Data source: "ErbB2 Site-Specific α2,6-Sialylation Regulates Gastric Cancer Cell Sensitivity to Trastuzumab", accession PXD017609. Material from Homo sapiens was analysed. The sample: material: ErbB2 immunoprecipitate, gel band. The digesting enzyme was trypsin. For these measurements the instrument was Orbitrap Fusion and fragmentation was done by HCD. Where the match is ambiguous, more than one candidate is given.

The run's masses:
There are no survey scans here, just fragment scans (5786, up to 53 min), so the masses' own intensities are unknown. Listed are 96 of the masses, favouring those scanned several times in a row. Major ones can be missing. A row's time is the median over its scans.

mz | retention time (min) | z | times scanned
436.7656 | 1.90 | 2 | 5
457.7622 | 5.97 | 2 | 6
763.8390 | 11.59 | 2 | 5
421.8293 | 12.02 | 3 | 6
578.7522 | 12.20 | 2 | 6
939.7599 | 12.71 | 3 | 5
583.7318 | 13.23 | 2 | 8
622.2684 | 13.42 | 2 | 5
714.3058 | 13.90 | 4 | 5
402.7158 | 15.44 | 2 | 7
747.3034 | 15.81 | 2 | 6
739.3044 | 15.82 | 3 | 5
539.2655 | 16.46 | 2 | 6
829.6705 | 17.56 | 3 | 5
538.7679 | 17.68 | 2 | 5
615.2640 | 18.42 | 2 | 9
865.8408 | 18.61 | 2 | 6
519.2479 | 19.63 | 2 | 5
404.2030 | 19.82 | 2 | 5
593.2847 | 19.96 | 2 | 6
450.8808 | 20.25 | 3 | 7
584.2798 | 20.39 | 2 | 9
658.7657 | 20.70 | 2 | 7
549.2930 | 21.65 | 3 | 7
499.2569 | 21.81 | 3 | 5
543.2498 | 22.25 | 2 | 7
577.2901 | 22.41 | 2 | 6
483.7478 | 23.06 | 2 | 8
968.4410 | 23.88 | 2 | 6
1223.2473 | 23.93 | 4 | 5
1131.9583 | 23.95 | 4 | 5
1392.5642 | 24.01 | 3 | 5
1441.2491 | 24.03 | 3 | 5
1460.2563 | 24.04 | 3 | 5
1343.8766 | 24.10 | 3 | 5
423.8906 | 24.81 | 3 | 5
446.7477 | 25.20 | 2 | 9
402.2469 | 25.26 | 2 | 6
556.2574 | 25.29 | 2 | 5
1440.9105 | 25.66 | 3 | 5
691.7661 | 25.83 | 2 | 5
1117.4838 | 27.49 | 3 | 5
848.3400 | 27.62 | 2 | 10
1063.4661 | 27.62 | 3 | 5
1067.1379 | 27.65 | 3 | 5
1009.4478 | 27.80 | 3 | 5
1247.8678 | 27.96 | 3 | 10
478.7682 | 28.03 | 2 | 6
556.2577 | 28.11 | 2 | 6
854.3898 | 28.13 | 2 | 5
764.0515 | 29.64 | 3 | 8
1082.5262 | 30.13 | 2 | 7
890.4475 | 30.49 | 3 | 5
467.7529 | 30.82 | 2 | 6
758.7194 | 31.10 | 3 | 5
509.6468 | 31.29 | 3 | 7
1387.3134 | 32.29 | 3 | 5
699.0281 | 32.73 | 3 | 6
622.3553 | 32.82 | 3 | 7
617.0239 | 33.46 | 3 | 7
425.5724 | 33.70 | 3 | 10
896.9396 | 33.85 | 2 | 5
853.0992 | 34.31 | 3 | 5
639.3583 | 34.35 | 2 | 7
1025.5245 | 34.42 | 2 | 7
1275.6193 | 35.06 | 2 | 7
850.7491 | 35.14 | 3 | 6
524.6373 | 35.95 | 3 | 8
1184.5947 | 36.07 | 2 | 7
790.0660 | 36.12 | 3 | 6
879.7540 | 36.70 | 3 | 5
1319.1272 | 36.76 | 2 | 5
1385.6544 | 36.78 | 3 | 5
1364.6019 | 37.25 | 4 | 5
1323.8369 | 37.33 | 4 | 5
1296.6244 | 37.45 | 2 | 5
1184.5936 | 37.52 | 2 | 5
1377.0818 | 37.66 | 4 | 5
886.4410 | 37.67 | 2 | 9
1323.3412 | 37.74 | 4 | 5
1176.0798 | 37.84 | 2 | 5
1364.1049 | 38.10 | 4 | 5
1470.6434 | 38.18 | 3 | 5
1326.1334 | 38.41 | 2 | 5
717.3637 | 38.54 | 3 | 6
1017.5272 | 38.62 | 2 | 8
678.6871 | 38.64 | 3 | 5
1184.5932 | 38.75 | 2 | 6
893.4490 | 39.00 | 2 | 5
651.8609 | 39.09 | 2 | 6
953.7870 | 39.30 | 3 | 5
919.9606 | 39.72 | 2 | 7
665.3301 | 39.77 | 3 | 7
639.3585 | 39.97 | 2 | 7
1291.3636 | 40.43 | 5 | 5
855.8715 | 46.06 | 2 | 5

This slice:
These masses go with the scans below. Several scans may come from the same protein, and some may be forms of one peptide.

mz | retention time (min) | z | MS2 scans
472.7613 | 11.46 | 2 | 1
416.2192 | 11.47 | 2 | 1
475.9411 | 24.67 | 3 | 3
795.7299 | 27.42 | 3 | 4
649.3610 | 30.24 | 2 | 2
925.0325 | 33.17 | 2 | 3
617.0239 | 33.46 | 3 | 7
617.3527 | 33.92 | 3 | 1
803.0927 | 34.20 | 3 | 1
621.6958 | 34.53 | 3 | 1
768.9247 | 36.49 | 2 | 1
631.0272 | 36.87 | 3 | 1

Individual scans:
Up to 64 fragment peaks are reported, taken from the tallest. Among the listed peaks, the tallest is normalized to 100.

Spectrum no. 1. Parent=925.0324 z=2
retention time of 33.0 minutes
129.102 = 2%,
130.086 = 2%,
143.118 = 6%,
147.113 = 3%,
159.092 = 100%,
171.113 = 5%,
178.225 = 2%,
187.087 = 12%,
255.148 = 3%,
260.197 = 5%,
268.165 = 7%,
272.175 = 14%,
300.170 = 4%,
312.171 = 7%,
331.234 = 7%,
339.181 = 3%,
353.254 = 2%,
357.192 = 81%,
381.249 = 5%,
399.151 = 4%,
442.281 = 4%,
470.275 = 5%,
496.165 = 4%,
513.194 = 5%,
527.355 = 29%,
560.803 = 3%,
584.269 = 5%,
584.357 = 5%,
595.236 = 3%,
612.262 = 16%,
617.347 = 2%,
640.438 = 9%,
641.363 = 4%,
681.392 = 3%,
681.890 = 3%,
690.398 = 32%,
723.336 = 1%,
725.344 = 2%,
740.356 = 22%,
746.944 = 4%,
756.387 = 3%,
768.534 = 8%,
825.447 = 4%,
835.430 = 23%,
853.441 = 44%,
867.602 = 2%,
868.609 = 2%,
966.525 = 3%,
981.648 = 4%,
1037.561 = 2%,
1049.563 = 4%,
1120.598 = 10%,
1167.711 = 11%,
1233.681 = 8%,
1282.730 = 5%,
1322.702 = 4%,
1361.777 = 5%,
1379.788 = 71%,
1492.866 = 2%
Plausible peptides:
1. GIWIPDGENVKIPVAIK | 0.99
Peak annotations: 129.102 (y1-H2O), 130.086 (y1-NH3), 143.118 (a2), 147.113 (y1), 159.092 (imm. W), 171.113 (b2), 260.197 (y2), 268.165 (int PVA), 272.175 (int IW-CO), 300.170 (int IW), 331.234 (y3), 339.181 (b3-H2O), 357.192 (b3), 381.249 (int IPVA), 399.151 (int PDGE), 442.281 (a4), 470.275 (b4), 513.194 (int PDGEN), 527.355 (y5), 584.357 (y11++), 612.262 (int PDGENV), 640.438 (y6), 681.392 (y13-H2O++), 681.890 (y13-NH3++), 690.398 (y13++), 746.944 (y14++), 768.534 (y7), 867.602 (y8), 868.609 (y8 13C), 981.648 (y9), 1167.711 (y11), 1282.730 (y12), 1322.702 (b12), 1361.777 (y13-H2O), 1379.788 (y13), 1492.866 (y14)

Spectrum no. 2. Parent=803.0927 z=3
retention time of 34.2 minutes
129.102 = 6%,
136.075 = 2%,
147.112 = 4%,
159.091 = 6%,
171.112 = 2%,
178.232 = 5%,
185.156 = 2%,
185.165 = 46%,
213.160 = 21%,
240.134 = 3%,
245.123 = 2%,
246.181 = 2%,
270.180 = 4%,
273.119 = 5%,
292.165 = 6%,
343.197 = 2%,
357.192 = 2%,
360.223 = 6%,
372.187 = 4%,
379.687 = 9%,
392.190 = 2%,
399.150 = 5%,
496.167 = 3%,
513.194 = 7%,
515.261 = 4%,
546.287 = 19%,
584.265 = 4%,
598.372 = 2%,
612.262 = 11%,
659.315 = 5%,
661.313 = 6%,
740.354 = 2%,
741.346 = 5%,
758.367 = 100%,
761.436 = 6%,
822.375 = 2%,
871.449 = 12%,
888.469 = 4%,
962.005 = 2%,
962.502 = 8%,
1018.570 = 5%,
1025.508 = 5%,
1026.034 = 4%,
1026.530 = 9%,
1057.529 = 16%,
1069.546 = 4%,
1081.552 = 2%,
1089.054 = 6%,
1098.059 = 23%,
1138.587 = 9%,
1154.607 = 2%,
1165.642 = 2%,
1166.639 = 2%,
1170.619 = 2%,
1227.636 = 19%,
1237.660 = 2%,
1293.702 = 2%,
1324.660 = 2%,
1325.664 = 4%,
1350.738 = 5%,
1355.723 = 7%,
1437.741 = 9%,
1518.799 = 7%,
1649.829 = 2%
Plausible peptides:
1. VLGSGAFGTVYKGIWIPDGENVK | 0.99
Peak annotations: 129.102 (y1-H2O), 136.075 (imm. Y), 147.112 (y1), 159.091 (imm. W), 171.112 (int LG), 185.165 (a2), 213.160 (b2), 246.181 (y2), 270.180 (b3), 273.119 (int GSGA), 292.165 (int YK), 343.197 (y3-NH3), 357.192 (int GIW), 360.223 (y3), 379.687 (y7++), 399.150 (int PDGE), 513.194 (int PDGEN), 546.287 (y5), 612.262 (int PDGENV), 661.313 (y6), 740.354 (y7-H2O), 741.346 (y7-NH3), 758.367 (y7), 871.449 (y8), 888.469 (y16++), 962.005 (y17++), 1026.034 (y19++), 1026.530 (y19++ 13C), 1057.529 (y9), 1069.546 (y20++), 1081.552 (b21++), 1089.054 (y21-H2O++), 1098.059 (y21++), 1154.607 (y22++), 1170.619 (y10), 1227.636 (y11), 1237.660 (b13), 1350.738 (b14), 1355.723 (y12), 1518.799 (y13)

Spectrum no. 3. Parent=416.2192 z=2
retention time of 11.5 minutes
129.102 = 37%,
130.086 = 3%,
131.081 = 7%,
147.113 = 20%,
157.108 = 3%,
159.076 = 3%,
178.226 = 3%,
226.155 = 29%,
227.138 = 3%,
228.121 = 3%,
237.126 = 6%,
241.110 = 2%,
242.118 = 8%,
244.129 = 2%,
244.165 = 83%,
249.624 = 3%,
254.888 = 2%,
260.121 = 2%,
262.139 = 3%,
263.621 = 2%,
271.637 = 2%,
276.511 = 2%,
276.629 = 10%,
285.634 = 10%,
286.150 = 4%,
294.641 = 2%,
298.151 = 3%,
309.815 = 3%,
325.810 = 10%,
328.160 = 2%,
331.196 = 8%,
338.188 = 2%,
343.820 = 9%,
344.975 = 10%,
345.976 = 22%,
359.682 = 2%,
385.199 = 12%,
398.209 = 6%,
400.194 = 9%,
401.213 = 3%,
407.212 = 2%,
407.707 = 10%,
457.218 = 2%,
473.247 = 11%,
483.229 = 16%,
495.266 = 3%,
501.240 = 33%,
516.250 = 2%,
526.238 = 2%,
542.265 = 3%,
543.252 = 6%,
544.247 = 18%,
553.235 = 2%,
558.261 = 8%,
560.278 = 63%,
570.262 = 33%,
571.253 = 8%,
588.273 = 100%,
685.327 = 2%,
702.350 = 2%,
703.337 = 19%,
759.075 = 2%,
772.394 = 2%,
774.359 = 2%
Plausible peptides:
1. RENTSPK | 0.95
Peak annotations: 129.102 (y1-H2O), 130.086 (y1-NH3), 147.113 (y1), 226.155 (y2-H2O), 227.138 (y2-NH3), 242.118 (b4-H2O++), 244.165 (y2), 285.634 (b5-H2O++), 286.150 (b2), 294.641 (b5++), 331.196 (y3), 400.194 (b3), 407.212 (precursor-H2O++), 407.707 (precursor-NH3++), 473.247 (a4), 483.229 (b4-H2O), 501.240 (b4), 560.278 (a5), 570.262 (b5-H2O), 571.253 (b5-NH3), 588.273 (b5), 685.327 (b6)

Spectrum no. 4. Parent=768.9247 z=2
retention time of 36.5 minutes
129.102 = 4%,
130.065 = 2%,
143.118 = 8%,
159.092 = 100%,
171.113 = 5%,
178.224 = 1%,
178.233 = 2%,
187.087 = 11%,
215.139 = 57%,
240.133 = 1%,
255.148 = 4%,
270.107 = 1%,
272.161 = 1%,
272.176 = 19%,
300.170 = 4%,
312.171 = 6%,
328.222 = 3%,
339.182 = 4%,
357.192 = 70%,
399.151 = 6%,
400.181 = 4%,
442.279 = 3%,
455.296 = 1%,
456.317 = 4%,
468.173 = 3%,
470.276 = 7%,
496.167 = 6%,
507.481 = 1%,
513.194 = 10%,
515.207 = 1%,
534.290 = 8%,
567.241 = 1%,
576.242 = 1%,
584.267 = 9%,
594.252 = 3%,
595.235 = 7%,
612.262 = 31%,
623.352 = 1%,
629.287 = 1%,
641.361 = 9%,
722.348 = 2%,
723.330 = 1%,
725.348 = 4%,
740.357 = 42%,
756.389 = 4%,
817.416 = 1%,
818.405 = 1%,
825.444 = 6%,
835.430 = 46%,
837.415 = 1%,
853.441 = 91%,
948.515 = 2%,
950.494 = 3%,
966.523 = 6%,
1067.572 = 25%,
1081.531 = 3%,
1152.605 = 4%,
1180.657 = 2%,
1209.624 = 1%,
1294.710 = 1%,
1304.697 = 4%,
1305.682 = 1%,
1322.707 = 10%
Compared with scan 1, the neutral mass is about 312.22 Da lighter. The peaks in common include scan 1's b2, b3, b4 and b12. Moved by the same mass, divided by the ion's charge: that scan's y5 to 215.139 (y2 here), y6 to 328.222 (y3 here), y7 to 456.317 (y4 here), y13 to 1067.572 (y10 here), y13++ to 534.290 (y10++ here).
Plausible peptides:
1. GIWIPDGENVKIPV | 0.90
Peak annotations: 143.118 (a2), 159.092 (imm. W), 171.113 (b2), 215.139 (y2), 270.107 (int PDG), 272.176 (int IW-CO), 300.170 (int IW), 328.222 (y3), 339.182 (b3-H2O), 357.192 (b3), 399.151 (int PDGE), 400.181 (int GENV), 442.279 (a4), 455.296 (int NVKI), 456.317 (y4), 470.276 (b4), 513.194 (int PDGEN), 534.290 (y10++), 612.262 (int PDGENV), 1067.572 (y10), 1081.531 (b10), 1180.657 (y11), 1209.624 (b11), 1294.710 (a12), 1304.697 (b12-H2O), 1305.682 (b12-NH3), 1322.707 (b12)

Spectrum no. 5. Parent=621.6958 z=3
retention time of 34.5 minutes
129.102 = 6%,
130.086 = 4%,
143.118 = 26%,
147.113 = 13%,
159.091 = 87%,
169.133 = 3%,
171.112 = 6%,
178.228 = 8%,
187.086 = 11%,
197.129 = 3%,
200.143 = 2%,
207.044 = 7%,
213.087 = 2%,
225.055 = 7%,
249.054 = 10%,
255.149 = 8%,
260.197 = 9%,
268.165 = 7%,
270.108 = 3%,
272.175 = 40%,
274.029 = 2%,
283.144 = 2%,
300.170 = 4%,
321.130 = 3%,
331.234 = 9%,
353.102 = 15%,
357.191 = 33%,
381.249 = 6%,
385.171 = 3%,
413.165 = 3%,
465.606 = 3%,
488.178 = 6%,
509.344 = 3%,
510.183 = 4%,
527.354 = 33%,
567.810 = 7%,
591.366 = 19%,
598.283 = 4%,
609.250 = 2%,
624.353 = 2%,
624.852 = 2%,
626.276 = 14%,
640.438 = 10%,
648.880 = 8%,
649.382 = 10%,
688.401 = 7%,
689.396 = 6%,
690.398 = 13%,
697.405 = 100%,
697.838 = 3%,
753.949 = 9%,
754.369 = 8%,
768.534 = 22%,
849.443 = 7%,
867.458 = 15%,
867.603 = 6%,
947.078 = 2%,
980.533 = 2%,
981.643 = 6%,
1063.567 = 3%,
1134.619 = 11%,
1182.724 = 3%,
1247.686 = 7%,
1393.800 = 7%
Against scan 1, this peptide measures about 14.02 Da heavier. Shared peaks include that scan's y1, y2, y3, y5, y6, y7, y8 and y9. Moved by the same mass, divided by the ion's charge: scan 1's y11++ to 591.366, y13 to 1393.800, y13++ to 697.405, y14++ to 753.949.
Plausible peptides:
1. GIWIPDGE[Methyl]NVKIPVAIK | 0.85
Peak annotations: 129.102 (y1-H2O), 130.086 (y1-NH3), 143.118 (a2), 147.113 (y1), 159.091 (imm. W), 169.133 (int PV-CO), 171.112 (b2), 197.129 (int PV), 213.087 (int PD), 260.197 (y2), 268.165 (int PVA), 270.108 (int PDG), 272.175 (int IW-CO), 300.170 (int IW), 331.234 (y3), 357.191 (b3), 381.249 (int IPVA), 413.165 (int PDGE[Methyl]), 527.354 (y5), 591.366 (y11++), 626.276 (int PDGE[Methyl]NV), 640.438 (y6), 648.880 (y12++), 649.382 (y12++ 13C), 688.401 (y13-H2O++), 697.405 (y13++), 753.949 (y14++), 768.534 (y7), 867.603 (y8), 981.643 (y9), 1393.800 (y13)

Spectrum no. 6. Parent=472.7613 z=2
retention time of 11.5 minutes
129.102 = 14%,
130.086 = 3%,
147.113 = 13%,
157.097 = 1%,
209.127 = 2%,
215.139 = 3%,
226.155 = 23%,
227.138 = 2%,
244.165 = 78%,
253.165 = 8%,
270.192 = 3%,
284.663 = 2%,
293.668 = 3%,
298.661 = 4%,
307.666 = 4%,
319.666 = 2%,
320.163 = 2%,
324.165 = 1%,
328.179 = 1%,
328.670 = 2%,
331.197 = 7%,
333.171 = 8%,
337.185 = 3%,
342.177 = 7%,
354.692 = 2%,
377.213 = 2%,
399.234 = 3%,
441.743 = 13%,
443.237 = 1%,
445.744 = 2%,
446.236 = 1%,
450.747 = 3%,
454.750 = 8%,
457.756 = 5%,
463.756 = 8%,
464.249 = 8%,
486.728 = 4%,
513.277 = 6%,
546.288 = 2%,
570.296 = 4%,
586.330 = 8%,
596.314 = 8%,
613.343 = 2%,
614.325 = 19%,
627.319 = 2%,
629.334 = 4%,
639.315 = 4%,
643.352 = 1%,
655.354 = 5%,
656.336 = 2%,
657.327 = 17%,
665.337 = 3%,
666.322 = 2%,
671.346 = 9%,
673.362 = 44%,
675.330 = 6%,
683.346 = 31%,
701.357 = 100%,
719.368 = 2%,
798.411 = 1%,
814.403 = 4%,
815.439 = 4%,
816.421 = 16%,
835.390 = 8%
Compared with scan 3, the neutral mass is about 113.08 Da heavier. Shared peaks include scan 3's y1, y2 and y3. Shifted by that mass: that scan's b2 to 399.234 (b3 here), b3 to 513.277 (b4 here), b4 to 614.325 (b5 here), b5 to 701.357 (b6 here), b6 to 798.411 (b7 here).
Plausible peptides:
1. LRENTSPK | 0.99
Peak annotations: 129.102 (y1-H2O), 130.086 (y1-NH3), 147.113 (y1), 226.155 (y2-H2O), 227.138 (y2-NH3), 244.165 (y2), 253.165 (b2-NH3), 270.192 (b2), 298.661 (b5-H2O++), 307.666 (b5++), 331.197 (y3), 342.177 (b6-H2O++), 399.234 (b3), 463.756 (precursor-H2O++), 464.249 (precursor-NH3++), 513.277 (b4), 546.288 (y5), 586.330 (a5), 596.314 (b5-H2O), 614.325 (b5), 673.362 (a6), 675.330 (y6), 683.346 (b6-H2O), 701.357 (b6), 798.411 (b7), 814.403 (y7-NH3)

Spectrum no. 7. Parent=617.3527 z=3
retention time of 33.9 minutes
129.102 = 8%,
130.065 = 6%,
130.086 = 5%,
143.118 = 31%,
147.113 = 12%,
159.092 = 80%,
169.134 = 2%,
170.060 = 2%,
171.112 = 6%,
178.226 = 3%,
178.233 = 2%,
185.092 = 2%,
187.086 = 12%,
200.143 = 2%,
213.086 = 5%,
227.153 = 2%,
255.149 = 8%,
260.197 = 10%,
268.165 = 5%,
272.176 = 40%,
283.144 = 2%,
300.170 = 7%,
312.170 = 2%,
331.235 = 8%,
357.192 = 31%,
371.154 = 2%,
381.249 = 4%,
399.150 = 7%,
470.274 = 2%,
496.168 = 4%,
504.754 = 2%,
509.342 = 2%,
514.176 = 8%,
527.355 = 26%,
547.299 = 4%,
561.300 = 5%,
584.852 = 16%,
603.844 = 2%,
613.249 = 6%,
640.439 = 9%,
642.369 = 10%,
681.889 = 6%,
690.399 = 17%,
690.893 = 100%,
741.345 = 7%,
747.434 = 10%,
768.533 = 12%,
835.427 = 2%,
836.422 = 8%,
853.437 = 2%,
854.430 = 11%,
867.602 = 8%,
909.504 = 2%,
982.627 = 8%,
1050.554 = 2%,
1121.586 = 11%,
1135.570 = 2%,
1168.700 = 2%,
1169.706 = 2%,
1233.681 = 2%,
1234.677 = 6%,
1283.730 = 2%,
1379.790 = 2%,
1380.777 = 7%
Compared with scan 1, the neutral mass is about 0.99 Da heavier. Shared peaks include scan 1's b4, y1, y2, y3, y5, y6, y7 and y8. Moved by the same mass, divided by the ion's charge: scan 1's y9 to 982.627, y11 to 1168.700, y11++ to 584.852, y12 to 1283.730, y13 to 1380.777.
Plausible peptides:
1. GIWIPDGEN[Deamidated]VKIPVAIK | 0.99
Peak annotations: 129.102 (y1-H2O), 130.086 (y1-NH3), 143.118 (a2), 147.113 (y1), 159.092 (imm. W), 171.112 (b2), 185.092 (int PD-CO), 213.086 (int PD), 260.197 (y2), 268.165 (int PVA), 272.176 (int IW-CO), 300.170 (int IW), 331.235 (y3), 357.192 (b3), 381.249 (int IPVA), 399.150 (int PDGE), 470.274 (b4), 514.176 (int PDGEN[Deamidated]), 527.355 (y5), 584.852 (y11++), 613.249 (int PDGEN[Deamidated]V), 640.439 (y6), 642.369 (y12++), 681.889 (y13-H2O++), 690.893 (y13++), 747.434 (y14++), 768.533 (y7), 867.602 (y8), 982.627 (y9), 1168.700 (y11), 1169.706 (y11 13C), 1283.730 (y12), 1380.777 (y13)

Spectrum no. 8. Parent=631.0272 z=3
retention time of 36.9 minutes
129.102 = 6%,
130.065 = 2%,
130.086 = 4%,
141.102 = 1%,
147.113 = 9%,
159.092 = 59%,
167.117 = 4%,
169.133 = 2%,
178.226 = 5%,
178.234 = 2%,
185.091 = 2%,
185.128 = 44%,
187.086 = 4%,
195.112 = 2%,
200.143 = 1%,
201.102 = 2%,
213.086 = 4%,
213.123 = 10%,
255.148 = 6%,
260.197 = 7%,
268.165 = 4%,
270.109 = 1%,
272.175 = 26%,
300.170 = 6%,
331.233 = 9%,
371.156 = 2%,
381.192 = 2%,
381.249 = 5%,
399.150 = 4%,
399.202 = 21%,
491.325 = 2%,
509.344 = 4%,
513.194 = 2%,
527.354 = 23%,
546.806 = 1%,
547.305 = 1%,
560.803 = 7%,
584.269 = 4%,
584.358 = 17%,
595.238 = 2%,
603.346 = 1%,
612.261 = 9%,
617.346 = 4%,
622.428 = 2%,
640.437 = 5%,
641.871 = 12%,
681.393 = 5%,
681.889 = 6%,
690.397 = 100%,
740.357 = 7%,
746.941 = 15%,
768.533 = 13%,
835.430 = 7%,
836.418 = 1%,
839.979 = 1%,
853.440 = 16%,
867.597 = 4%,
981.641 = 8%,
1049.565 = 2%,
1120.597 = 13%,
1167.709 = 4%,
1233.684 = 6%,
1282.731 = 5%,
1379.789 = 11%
Compared with scan 1, this peptide measures about 42.01 Da heavier. Recurring here: scan 1's y8, y9, y11, y11++, y12, y13, y13++ and y14++. Moved by the same mass: scan 1's b2 to 213.123, b3 to 399.202.
Plausible peptides:
1. [Acetyl]-GIWIPDGENVKIPVAIK | 0.80
Peak annotations: 129.102 (y1-H2O), 130.086 (y1-NH3), 147.113 (y1), 159.092 (imm. W), 185.091 (int PD-CO), 185.128 (a2), 195.112 (b2-H2O), 213.086 (int PD), 213.123 (b2), 260.197 (y2), 268.165 (int PVA), 270.109 (int PDG), 272.175 (int IW-CO), 300.170 (int IW), 331.233 (y3), 381.192 (b3-H2O), 381.249 (int IPVA), 399.150 (int PDGE), 399.202 (b3), 491.325 (y9++), 513.194 (int PDGEN), 527.354 (y5), 584.358 (y11++), 612.261 (int PDGENV), 640.437 (y6), 641.871 (y12++), 681.393 (y13-H2O++), 681.889 (y13-NH3++), 690.397 (y13++), 746.941 (y14++), 768.533 (y7), 839.979 (y15++), 867.597 (y8), 981.641 (y9), 1167.709 (y11), 1282.731 (y12), 1379.789 (y13)

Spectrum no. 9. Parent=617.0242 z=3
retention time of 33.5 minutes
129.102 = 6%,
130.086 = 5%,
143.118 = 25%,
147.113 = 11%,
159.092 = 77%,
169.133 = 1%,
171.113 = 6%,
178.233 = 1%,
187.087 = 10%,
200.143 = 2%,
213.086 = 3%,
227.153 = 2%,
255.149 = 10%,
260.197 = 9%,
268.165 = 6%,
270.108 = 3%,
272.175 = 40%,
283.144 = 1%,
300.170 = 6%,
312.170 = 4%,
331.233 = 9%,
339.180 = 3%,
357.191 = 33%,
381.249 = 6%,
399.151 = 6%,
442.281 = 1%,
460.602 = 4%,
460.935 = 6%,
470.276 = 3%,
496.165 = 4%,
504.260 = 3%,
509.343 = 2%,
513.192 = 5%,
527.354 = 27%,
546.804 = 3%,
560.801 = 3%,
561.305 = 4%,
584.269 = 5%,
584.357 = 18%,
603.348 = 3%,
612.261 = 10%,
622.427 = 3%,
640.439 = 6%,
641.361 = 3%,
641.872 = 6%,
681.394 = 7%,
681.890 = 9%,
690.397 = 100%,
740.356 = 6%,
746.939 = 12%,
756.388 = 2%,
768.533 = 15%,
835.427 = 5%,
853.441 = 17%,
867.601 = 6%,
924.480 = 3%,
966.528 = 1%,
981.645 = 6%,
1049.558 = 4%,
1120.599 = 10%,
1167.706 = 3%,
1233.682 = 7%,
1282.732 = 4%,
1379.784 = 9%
The same neutral mass as scan 1, in a different charge state and at about the same time. Shared peaks include scan 1's y8, y9, y11, y11++, y12, y13, y13++ and y14++.
Plausible peptides:
1. GIWIPDGENVKIPVAIK | 0.99
Peak annotations: 129.102 (y1-H2O), 130.086 (y1-NH3), 143.118 (a2), 147.113 (y1), 159.092 (imm. W), 171.113 (b2), 213.086 (int PD), 260.197 (y2), 268.165 (int PVA), 270.108 (int PDG), 272.175 (int IW-CO), 300.170 (int IW), 331.233 (y3), 339.180 (b3-H2O), 357.191 (b3), 381.249 (int IPVA), 399.151 (int PDGE), 442.281 (a4), 470.276 (b4), 513.192 (int PDGEN), 527.354 (y5), 584.357 (y11++), 612.261 (int PDGENV), 640.439 (y6), 641.872 (y12++), 681.394 (y13-H2O++), 681.890 (y13-NH3++), 690.397 (y13++), 746.939 (y14++), 768.533 (y7), 867.601 (y8), 981.645 (y9), 1167.706 (y11), 1282.732 (y12), 1379.784 (y13)

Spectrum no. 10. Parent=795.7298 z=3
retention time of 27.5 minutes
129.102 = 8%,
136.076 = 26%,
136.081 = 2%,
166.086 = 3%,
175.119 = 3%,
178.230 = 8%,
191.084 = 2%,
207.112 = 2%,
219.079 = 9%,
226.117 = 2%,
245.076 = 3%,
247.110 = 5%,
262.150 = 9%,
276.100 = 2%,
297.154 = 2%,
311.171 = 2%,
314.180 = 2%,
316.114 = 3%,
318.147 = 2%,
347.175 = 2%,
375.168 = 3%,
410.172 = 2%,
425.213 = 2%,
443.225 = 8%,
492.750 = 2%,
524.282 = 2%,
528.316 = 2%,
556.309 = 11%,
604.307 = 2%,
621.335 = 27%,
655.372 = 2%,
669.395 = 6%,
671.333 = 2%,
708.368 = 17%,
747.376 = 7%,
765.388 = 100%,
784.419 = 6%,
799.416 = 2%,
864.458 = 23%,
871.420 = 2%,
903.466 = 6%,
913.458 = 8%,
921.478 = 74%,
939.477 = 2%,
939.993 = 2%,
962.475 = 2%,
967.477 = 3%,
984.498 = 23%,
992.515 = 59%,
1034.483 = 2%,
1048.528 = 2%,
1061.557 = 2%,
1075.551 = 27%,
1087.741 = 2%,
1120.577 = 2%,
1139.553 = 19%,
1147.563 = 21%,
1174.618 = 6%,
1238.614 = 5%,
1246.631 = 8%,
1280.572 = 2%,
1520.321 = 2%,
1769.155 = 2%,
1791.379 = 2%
Plausible peptides:
1. ANKEILDEAYVM[Oxidation]AGVGSPYVSR | 0.99
Peak annotations: 136.076 (imm. Y), 175.119 (y1), 191.084 (int M[Oxidation]A-CO), 219.079 (int M[Oxidation]A), 245.076 (int DE), 247.110 (int VM[Oxidation]), 262.150 (y2), 276.100 (int M[Oxidation]AG), 297.154 (b3-NH3), 311.171 (y5++), 314.180 (b3), 316.114 (int DEA), 318.147 (int VM[Oxidation]A), 375.168 (int VM[Oxidation]AG), 410.172 (int YVM[Oxidation]), 425.213 (b4-H2O), 443.225 (b4), 492.750 (b9++), 524.282 (y4), 528.316 (a5), 556.309 (b5), 604.307 (y5-NH3), 621.335 (y5), 669.395 (b6), 708.368 (y6), 747.376 (y7-H2O), 765.388 (y7), 784.419 (b7), 864.458 (y8), 903.466 (y9-H2O), 913.458 (b8), 921.478 (y9), 967.477 (b9-NH3), 984.498 (b9), 992.515 (y10), 1075.551 (y11-CH4SO), 1139.553 (y11), 1147.563 (b10), 1174.618 (y12-CH4SO), 1238.614 (y12), 1246.631 (b11)

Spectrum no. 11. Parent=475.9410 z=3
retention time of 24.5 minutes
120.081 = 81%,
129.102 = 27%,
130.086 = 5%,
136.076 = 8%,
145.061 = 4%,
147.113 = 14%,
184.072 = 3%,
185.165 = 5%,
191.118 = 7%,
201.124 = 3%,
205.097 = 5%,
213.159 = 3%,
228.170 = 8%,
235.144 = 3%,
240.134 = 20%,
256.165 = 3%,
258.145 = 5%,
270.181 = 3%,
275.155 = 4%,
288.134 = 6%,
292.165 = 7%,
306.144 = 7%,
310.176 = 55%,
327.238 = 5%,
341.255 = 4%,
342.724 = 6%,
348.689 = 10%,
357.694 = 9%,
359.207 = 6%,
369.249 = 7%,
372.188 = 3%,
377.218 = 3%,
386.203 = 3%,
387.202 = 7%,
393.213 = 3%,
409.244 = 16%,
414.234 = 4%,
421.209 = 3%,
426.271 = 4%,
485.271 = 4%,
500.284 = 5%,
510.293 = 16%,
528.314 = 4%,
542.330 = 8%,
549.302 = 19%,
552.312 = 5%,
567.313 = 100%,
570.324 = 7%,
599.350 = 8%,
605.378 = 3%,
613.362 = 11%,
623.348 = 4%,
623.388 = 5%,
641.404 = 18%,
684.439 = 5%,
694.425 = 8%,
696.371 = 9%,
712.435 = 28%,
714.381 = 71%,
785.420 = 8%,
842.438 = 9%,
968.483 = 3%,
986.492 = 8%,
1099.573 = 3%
Plausible peptides:
1. VKVLGSGAFGTVYK | 0.99
Peak annotations: 120.081 (imm. F), 129.102 (y1-H2O), 130.086 (y1-NH3), 136.076 (imm. Y), 145.061 (int GS), 147.113 (y1), 185.165 (int VL-CO), 201.124 (int TV), 205.097 (int FG), 213.159 (int VL), 228.170 (b2), 240.134 (int LGS-H2O), 258.145 (int LGS), 270.181 (int VLG), 275.155 (y5-H2O++), 288.134 (int FGT-H2O), 292.165 (y2-H2O), 306.144 (int FGT), 310.176 (y2), 327.238 (b3), 341.255 (int KVL), 348.689 (y6-H2O++), 357.694 (y6++), 393.213 (y7++), 409.244 (y3), 421.209 (int GTVY), 500.284 (b11-H2O++), 510.293 (y4), 549.302 (y5-H2O), 567.313 (y5), 623.388 (b7-H2O), 684.439 (a8), 694.425 (b8-H2O), 696.371 (y6-H2O), 712.435 (b8), 714.381 (y6), 785.420 (y7), 842.438 (y8), 968.483 (y10-H2O), 986.492 (y10), 1099.573 (y11)

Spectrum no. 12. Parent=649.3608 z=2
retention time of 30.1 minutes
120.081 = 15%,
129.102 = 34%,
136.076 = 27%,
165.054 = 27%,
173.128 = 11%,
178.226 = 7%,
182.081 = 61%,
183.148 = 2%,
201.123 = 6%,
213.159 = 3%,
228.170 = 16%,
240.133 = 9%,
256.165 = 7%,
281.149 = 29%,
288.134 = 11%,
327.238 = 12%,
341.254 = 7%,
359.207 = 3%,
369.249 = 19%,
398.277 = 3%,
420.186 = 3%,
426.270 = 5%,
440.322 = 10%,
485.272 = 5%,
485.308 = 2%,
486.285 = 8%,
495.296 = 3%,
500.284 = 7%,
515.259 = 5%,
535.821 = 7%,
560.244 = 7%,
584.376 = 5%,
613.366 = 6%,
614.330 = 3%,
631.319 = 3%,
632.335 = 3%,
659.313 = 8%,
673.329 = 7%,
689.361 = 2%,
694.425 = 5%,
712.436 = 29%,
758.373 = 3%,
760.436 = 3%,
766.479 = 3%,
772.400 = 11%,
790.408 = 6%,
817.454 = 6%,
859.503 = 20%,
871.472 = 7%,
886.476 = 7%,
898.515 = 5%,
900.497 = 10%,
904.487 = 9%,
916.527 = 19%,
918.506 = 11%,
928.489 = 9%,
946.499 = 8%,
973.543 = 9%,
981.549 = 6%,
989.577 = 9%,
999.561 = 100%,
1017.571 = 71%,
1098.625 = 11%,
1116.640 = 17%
Against scan 11, the neutral mass is about 128.09 Da lighter. Recurring here: scan 11's b2, b3 and b8. Shifted by that mass: that scan's y2 to 182.081 (y1 here), y3 to 281.149 (y2 here).
Plausible peptides:
1. VKVLGSGAFGTVY | 0.99
Peak annotations: 120.081 (imm. F), 136.076 (imm. Y), 173.128 (int TV-CO), 182.081 (y1), 201.123 (int TV), 213.159 (int VL), 228.170 (b2), 281.149 (y2), 327.238 (b3), 341.254 (int KVL), 398.277 (int KVLG), 440.322 (b4), 500.284 (b11-H2O++), 584.376 (b6), 694.425 (b8-H2O), 712.436 (b8), 859.503 (b9), 898.515 (b10-H2O), 916.527 (b10), 989.577 (a11), 999.561 (b11-H2O), 1017.571 (b11), 1098.625 (b12-H2O), 1116.640 (b12)

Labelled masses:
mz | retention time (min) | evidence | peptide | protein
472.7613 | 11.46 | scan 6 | LRENTSPK | ERBB2
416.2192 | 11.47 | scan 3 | RENTSPK | ERBB2
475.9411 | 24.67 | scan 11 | VKVLGSGAFGTVYK | ERBB2 (or a close relative)
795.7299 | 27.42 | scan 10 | ANKEILDEAYVM[Oxidation]AGVGSPYVSR | ERBB2
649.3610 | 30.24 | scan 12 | VKVLGSGAFGTVY | ERBB2 (or a close relative)
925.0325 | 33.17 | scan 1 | GIWIPDGENVKIPVAIK | ERBB2
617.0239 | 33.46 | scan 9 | GIWIPDGENVKIPVAIK | ERBB2
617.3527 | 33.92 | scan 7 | GIWIPDGEN[Deamidated]VKIPVAIK | ERBB2
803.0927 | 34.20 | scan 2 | VLGSGAFGTVYKGIWIPDGENVK | ERBB2
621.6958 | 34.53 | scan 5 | GIWIPDGE[Methyl]NVKIPVAIK | ERBB2
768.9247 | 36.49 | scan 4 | GIWIPDGENVKIPV | ERBB2
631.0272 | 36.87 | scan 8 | [Acetyl]-GIWIPDGENVKIPVAIK (uncertain) | ERBB2, if the peptide is right

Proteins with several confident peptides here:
- Scans 1, 2, 3, 4, 5, 6, 7, 9, 10, 11 and 12: 8 peptides of Receptor tyrosine-protein kinase erbB-2 (ERBB2, P04626). These scans cover residues 723-753 and 755-784 of its 1255 residues. 2 of the peptides could also come from a close relative. Scan 8 may belong here too.